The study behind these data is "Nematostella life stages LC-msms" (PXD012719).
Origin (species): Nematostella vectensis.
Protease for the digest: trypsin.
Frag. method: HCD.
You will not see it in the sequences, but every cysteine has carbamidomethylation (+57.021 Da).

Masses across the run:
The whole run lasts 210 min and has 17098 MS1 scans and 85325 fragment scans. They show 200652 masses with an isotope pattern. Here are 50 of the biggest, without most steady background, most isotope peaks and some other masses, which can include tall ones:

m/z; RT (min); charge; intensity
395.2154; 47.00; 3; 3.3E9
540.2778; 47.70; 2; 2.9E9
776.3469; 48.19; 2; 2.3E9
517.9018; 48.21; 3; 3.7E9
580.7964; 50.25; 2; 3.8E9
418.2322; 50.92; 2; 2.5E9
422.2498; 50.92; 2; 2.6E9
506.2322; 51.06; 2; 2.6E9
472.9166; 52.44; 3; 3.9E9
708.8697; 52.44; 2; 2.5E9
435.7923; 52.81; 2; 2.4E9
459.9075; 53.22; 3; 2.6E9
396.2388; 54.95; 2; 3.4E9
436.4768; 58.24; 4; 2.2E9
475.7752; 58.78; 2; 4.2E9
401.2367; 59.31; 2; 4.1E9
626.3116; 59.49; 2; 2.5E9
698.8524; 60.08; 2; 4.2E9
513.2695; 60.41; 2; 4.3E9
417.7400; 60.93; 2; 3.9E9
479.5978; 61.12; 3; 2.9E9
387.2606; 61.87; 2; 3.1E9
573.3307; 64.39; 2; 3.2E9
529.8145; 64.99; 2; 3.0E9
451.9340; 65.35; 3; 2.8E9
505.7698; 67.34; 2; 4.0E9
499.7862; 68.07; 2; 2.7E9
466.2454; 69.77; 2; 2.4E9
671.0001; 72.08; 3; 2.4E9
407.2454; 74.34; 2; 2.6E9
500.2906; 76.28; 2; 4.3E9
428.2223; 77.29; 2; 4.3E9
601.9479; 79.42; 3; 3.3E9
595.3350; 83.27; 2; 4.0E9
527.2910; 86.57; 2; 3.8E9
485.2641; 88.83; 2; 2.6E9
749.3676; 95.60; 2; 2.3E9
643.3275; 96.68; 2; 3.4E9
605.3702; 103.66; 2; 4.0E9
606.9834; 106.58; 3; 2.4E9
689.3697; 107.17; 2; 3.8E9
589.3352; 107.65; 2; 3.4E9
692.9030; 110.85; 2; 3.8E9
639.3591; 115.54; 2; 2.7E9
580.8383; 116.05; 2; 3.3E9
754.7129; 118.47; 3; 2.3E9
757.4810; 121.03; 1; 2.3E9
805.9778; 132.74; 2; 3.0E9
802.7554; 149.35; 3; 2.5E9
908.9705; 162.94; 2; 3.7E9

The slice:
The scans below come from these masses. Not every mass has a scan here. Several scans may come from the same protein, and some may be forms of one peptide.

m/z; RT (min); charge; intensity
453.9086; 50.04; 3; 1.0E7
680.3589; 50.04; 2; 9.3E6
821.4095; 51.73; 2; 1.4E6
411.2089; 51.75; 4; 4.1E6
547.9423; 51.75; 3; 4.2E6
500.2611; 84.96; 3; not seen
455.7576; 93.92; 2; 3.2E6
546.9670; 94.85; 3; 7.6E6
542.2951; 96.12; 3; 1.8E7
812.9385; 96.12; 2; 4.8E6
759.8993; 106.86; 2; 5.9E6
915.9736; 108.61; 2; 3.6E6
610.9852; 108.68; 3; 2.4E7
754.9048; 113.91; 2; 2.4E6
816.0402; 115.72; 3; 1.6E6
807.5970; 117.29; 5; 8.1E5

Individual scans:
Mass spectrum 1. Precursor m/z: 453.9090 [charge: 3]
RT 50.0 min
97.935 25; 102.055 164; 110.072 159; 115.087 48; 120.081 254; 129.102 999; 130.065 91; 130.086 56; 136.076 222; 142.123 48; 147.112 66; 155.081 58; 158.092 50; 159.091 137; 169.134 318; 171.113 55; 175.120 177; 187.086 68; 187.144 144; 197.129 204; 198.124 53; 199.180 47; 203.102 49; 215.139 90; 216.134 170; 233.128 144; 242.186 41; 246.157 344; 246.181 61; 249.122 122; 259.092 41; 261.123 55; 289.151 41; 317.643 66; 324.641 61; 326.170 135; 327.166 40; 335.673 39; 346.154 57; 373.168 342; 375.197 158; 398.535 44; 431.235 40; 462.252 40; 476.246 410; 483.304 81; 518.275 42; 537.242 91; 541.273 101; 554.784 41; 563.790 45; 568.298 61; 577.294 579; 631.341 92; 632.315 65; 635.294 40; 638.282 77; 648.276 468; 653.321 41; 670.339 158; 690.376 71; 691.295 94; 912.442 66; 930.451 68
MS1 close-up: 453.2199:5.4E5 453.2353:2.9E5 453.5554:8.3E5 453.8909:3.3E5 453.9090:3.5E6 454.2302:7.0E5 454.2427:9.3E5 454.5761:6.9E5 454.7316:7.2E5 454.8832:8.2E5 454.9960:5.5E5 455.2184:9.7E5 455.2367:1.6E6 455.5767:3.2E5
Candidate: SKPVEELTTEAR (secure)
Protein: Uncharacterized protein (NEMVEDRAFT_v1g236578, A7RRT7)
Assigned peaks: 577.294 (y5), 476.246 (y4), 246.157 (y2), 175.120 (y1), 216.134 (b2), 102.055 (imm E), 375.197 (y3), 670.339 (b6), 326.170 (int. PVE), 690.376 (y6), 930.451 (y8-H2O), 568.298 (int. PVEEL), 198.124 (b2-H2O), 158.092 (y1-NH3), 563.790 (y10-H2O²⁺), 289.151 (y5²⁺), 335.673 (b6²⁺)

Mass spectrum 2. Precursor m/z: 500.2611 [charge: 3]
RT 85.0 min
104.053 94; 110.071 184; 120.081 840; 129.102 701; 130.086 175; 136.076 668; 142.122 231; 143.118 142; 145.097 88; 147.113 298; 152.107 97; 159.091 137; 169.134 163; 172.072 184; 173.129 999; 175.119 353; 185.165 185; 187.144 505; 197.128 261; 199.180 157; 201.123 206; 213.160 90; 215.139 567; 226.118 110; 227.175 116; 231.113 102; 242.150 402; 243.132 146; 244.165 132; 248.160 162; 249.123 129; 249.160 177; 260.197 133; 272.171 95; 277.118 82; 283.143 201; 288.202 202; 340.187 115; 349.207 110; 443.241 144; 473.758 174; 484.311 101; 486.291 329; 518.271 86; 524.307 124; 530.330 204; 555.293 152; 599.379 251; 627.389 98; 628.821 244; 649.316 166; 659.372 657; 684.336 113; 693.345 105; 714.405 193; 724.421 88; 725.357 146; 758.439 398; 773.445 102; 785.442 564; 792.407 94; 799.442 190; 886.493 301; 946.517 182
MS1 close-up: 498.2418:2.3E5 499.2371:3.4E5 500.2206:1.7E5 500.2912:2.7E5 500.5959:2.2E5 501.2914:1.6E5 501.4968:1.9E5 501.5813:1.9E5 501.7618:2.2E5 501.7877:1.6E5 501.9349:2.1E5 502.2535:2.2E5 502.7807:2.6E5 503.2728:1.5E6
Candidate: IEFYFGDKNLPR (secure)
Protein: Uncharacterized protein (NEMVEDRAFT_v1g236578, A7RRT7)
Assigned peaks: 120.081 (imm F), 136.076 (imm Y), 215.139 (a2), 175.119 (y1), 628.821 (y10²⁺), 799.442 (y7), 946.517 (y8), 473.758 (y8²⁺), 555.293 (y9²⁺), 243.132 (b2), 684.336 (y11-H2O²⁺), 693.345 (y11²⁺), 627.389 (y5), 272.171 (y2), 724.421 (y6-H2O)

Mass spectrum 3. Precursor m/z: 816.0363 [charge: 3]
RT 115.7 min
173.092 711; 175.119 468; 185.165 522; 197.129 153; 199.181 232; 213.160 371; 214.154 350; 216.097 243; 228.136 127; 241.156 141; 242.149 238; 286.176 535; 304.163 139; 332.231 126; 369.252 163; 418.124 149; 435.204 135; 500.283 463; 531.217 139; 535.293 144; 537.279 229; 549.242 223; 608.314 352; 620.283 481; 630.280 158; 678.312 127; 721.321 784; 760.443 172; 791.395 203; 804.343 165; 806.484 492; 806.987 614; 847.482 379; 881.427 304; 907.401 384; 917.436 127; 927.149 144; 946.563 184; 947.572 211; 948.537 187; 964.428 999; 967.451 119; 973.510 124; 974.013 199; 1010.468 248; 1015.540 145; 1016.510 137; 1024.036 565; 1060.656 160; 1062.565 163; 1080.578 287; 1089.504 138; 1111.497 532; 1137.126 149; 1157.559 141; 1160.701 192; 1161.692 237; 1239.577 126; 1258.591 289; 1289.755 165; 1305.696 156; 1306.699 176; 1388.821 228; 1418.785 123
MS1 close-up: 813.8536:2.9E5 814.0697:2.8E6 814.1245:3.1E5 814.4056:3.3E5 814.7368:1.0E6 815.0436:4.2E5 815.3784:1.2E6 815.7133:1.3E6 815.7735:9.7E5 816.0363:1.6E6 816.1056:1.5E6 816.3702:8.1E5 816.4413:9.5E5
Candidate: QKTEEDDGWVTFECLATFNR (probable)
Protein: Uncharacterized protein (NEMVEDRAFT_v1g236578, A7RRT7)
Assigned peaks: 175.119 (y1), 907.401 (y15-NH3²⁺), 608.314 (y5), 881.427 (y7), 1258.591 (y10), 1010.468 (y8), 537.279 (y4), 1157.559 (y9)

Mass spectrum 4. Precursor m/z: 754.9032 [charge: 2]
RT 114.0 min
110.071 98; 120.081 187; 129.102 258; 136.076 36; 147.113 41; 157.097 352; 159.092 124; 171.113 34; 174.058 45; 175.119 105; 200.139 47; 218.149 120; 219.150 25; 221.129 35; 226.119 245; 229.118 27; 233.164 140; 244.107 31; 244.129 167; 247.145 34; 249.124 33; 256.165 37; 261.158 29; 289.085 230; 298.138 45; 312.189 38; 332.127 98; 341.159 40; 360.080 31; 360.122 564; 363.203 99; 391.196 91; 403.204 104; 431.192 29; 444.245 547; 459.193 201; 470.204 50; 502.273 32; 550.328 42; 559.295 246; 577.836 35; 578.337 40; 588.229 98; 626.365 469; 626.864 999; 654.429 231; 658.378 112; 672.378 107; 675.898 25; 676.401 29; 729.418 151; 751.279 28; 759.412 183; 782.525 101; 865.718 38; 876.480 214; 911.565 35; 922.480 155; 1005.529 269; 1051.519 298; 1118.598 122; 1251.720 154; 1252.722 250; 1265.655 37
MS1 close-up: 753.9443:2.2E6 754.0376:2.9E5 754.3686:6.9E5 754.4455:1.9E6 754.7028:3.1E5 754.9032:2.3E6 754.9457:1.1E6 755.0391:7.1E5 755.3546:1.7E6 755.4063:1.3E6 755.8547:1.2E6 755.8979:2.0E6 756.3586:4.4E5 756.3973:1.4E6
Candidate: GSVFIEFATLPEAK (secure)
Protein: Uncharacterized protein (NEMVEDRAFT_v1g236578, A7RRT7)
Assigned peaks: 444.245 (y4), 1005.529 (y9), 129.102 (y1-H2O), 226.119 (b3-H2O), 876.480 (y8), 120.081 (imm F), 244.129 (b3), 729.418 (y7), 1118.598 (y10), 218.149 (y2), 658.378 (y6), 363.203 (a4), 391.196 (b4), 200.139 (y2-H2O), 298.138 (int. PEA), 147.113 (y1), 312.189 (int. TLP), 219.150 (y2+i)

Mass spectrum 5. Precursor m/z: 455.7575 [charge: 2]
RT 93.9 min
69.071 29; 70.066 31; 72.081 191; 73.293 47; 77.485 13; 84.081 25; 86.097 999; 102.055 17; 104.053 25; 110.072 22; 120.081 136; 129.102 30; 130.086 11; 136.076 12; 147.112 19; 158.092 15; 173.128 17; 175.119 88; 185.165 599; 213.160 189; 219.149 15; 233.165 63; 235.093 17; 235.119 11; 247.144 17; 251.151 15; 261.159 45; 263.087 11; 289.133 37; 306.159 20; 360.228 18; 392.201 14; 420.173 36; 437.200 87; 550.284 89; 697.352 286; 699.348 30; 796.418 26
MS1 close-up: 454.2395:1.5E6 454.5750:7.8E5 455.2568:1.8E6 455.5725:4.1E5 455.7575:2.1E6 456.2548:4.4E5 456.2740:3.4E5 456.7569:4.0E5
Candidate: IVFIMMR at M+1 (secure)
Protein: Uncharacterized protein (NEMVEDRAFT_v1g236578, A7RRT7)
Assigned peaks: 86.097 (imm L/I), 185.165 (a2), 697.352 (y5), 72.081 (imm V), 213.160 (b2), 120.081 (imm F), 550.284 (y4), 175.119 (y1), 437.200 (y3), 233.165 (int. FI-CO), 261.159 (int. FI), 289.133 (y2-NH3), 420.173 (y3-NH3), 796.418 (y6), 104.053 (imm M), 306.159 (y2), 360.228 (b3), 247.144 (int. VF), 235.093 (int. MM-CO), 219.149 (int. VF-CO), 158.092 (y1-NH3), 392.201 (int. FIM), 263.087 (int. MM)

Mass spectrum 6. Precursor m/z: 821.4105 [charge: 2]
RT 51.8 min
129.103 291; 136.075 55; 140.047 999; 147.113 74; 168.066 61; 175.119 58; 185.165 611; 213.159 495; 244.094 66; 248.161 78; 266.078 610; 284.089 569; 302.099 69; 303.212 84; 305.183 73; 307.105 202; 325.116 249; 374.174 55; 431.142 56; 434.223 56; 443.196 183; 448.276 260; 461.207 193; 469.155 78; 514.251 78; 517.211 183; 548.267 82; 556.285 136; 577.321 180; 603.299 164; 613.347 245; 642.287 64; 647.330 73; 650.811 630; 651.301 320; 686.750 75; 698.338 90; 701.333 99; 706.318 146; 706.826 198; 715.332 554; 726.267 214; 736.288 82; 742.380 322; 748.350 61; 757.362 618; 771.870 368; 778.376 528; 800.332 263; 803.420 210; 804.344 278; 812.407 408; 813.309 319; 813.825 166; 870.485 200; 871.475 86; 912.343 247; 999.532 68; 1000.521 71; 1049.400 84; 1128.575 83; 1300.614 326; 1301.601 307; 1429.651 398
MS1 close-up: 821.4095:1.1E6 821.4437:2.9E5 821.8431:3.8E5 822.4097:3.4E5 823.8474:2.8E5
Candidate: VLEGDEEKEFYRK (secure)
Protein: Uncharacterized protein (NEMVEDRAFT_v1g236578, A7RRT7)
Assigned peaks: 650.811 (y10²⁺), 185.165 (a2), 284.089 (int. EGD-H2O), 715.332 (y11²⁺), 213.159 (b2), 812.407 (prec-H2O²⁺), 1429.651 (y11), 771.870 (y12²⁺), 1300.614 (y10), 742.380 (y5), 129.103 (y1-H2O), 613.347 (y4), 870.485 (y6), 706.826 (y11-NH3²⁺), 706.318 (y11-H2O²⁺), 556.285 (y8-NH3²⁺), 303.212 (y2), 1128.575 (y8), 514.251 (b5), 147.113 (y1), 302.099 (int. EGD), 999.532 (y7), 642.287 (y10-NH3²⁺), 748.350 (b12²⁺), 431.142 (int. EGDE), 136.075 (imm Y)

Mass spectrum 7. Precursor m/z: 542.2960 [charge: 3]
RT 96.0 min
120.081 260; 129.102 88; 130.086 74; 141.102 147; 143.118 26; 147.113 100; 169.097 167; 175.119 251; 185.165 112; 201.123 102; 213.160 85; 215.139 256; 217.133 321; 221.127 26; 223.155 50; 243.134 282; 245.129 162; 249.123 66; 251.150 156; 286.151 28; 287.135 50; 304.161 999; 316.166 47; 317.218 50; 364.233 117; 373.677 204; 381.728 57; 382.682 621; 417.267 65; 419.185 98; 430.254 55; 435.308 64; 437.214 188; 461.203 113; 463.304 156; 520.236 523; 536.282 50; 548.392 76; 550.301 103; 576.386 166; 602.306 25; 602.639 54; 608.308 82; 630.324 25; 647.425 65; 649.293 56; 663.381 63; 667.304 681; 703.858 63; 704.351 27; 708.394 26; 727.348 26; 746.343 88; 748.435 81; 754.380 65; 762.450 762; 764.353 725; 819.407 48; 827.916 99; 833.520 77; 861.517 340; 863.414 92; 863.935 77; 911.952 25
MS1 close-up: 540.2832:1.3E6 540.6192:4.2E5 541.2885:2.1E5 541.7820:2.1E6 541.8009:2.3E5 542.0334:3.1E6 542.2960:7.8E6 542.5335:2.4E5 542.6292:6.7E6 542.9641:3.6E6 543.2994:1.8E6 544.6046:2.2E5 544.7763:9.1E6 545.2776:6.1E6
Candidate: VLLHLADVPFTDER (secure)
Protein: Glutathione transferase (NEMVEDRAFT_v1g192646, A7SR87)
Assigned peaks: 304.161 (y2), 762.450 (b7), 764.353 (y6), 667.304 (y5), 382.682 (y6²⁺), 520.236 (y4), 861.517 (b8), 217.133 (int. PF-CO), 120.081 (imm F), 175.119 (y1), 373.677 (y6-H2O²⁺), 437.214 (int. HLAD), 576.386 (b5), 245.129 (int. PF), 463.304 (b4), 251.150 (int. LH), 364.233 (int. LLH), 461.203 (int. PFTD), 185.165 (a2), 419.185 (y3), 746.343 (y6-H2O), 213.160 (b2), 833.520 (a8), 548.392 (a5), 249.123 (int. FT), 647.425 (b6), 435.308 (a4), 381.728 (b7²⁺), 649.293 (y5-H2O), 223.155 (int. LH-CO), 287.135 (y2-NH3), 286.151 (y2-H2O), 221.127 (int. FT-CO)

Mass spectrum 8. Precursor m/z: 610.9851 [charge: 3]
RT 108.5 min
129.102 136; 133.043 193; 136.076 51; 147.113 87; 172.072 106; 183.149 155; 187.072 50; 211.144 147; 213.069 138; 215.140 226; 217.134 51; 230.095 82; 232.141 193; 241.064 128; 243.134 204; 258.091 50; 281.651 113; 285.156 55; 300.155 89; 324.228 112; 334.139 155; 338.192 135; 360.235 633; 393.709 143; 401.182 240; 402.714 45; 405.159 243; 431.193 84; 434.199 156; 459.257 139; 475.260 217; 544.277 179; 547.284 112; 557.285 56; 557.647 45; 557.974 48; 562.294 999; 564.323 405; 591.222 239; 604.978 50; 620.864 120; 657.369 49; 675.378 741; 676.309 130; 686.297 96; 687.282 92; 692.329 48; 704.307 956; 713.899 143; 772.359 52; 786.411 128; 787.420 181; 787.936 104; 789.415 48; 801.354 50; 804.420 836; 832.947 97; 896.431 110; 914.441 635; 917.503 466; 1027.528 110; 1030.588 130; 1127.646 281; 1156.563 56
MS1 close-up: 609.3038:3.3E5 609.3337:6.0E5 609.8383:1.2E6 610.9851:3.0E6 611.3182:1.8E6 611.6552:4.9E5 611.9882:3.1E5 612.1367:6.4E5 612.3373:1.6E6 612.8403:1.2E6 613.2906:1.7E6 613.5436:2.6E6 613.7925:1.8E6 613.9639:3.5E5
Candidate: CPFGELPLLEISDGRK (secure)
Protein: Glutathione transferase (NEMVEDRAFT_v1g192646, A7SR87)
Assigned peaks: 562.294 (y5), 704.307 (b6), 804.420 (y7), 675.378 (y6), 914.441 (b8), 360.235 (y3), 917.503 (y8), 564.323 (y10²⁺), 1127.646 (y10), 405.159 (b3), 591.222 (b5), 215.140 (int. EL-CO), 475.260 (y4), 243.134 (int. EL), 133.043 (a1), 544.277 (int. PFGEL), 183.149 (int. LP-CO), 334.139 (int. FGE), 211.144 (int. LP), 713.899 (y13²⁺), 393.709 (y7-H2O²⁺), 459.257 (y8²⁺), 129.102 (y1-H2O), 338.192 (y6²⁺), 1030.588 (y9), 676.309 (a6), 786.411 (y7-H2O), 620.864 (y11²⁺), 281.651 (y5²⁺), 324.228 (int. LPL), 1027.528 (b9), 896.431 (b8-H2O), 686.297 (b6-H2O), 300.155 (int. GEL), 147.113 (y1), 431.193 (int. PFGE), 230.095 (a2), 1156.563 (b10), 258.091 (b2), 801.354 (b7), 187.072 (int. GE), 604.978 (prec-H2O³⁺), 657.369 (y6-H2O), 402.714 (y7²⁺)

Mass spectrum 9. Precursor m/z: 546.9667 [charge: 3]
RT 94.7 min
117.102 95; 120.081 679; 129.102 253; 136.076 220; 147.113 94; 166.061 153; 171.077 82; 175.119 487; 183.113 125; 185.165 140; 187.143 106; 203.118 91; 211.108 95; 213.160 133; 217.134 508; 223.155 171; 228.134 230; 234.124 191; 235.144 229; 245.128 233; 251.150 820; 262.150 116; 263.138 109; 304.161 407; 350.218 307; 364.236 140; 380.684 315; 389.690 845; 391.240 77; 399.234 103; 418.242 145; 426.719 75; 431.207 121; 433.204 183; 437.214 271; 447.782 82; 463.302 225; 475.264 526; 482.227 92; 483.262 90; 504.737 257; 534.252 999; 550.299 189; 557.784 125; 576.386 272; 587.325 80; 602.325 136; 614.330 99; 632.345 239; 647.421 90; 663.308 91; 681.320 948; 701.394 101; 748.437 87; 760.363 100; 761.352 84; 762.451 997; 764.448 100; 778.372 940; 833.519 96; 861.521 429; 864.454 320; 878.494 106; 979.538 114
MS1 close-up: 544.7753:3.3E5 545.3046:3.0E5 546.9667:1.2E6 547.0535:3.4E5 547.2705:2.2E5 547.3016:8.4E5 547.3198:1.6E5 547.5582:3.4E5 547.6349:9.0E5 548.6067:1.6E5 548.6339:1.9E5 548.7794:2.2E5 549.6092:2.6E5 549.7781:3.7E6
Candidate: no peptide assigned

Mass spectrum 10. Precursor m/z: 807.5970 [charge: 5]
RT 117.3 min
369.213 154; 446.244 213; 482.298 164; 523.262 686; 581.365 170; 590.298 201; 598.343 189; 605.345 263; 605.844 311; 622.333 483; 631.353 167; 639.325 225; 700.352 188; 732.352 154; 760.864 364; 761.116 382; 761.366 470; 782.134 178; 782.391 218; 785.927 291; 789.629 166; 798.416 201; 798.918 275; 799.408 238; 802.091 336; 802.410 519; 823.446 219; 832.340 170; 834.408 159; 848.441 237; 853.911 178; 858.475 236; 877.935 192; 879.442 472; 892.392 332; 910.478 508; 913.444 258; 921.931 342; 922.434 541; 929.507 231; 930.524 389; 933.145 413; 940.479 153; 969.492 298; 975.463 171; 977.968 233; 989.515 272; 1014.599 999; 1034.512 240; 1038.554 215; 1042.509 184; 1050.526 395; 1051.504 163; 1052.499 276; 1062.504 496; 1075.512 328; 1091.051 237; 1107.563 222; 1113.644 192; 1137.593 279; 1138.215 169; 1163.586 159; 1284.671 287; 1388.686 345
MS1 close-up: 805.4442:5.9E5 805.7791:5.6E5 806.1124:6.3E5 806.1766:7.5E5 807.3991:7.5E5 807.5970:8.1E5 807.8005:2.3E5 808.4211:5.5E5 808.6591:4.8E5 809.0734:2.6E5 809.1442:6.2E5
Candidate: GAVLHFTDVGEQTSREDLKELFGEHEDIAWVNFSR at M+2 (probable)
Protein: Uncharacterized protein (NEMVEDRAFT_v1g236578, A7RRT7)
Assigned peaks: 523.262 (y4), 922.434 (b17²⁺+i), 622.333 (y5), 879.442 (y7), 921.931 (b17²⁺), 1075.512 (b29³⁺), 969.492 (y24³⁺), 1107.563 (y9), 1042.509 (b19²⁺), 853.911 (y14²⁺), 1163.586 (b21²⁺), 940.479 (b9)

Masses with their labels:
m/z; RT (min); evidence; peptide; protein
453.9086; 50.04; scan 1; SKPVEELTTEAR; Uncharacterized protein (A7RRT7)
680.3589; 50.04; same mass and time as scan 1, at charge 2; SKPVEELTTEAR; Uncharacterized protein (A7RRT7)
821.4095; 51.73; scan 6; VLEGDEEKEFYRK; Uncharacterized protein (A7RRT7)
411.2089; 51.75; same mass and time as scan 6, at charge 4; VLEGDEEKEFYRK; Uncharacterized protein (A7RRT7)
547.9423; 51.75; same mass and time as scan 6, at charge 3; VLEGDEEKEFYRK; Uncharacterized protein (A7RRT7)
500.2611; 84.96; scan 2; IEFYFGDKNLPR; Uncharacterized protein (A7RRT7)
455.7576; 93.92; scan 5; IVFIMMR at M+1; Uncharacterized protein (A7RRT7)
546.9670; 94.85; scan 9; unlabelled; -
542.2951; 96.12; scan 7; VLLHLADVPFTDER; Glutathione transferase (A7SR87)
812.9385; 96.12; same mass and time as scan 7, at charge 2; VLLHLADVPFTDER; Glutathione transferase (A7SR87)
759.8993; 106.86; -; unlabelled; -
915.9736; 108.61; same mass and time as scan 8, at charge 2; CPFGELPLLEISDGRK; Glutathione transferase (A7SR87)
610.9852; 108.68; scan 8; CPFGELPLLEISDGRK; Glutathione transferase (A7SR87)
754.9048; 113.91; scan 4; GSVFIEFATLPEAK; Uncharacterized protein (A7RRT7)
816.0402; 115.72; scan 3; QKTEEDDGWVTFECLATFNR; Uncharacterized protein (A7RRT7)
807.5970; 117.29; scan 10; GAVLHFTDVGEQTSREDLKELFGEHEDIAWVNFSR at M+2; Uncharacterized protein (A7RRT7)

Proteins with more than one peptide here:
- Scans 1, 2, 3, 4, 5, 6 and 10: 7 peptides of Uncharacterized protein (NEMVEDRAFT_v1g236578, A7RRT7). These scans cover residues 27-38, 44-63, 100-111, 143-149, 159-172, 240-274 and 313-325 of its 386 residues.
- Scans 7 and 8: 2 peptides of Glutathione transferase (NEMVEDRAFT_v1g192646, A7SR87). These scans cover residues 21-34 and 49-64 of its 217 residues.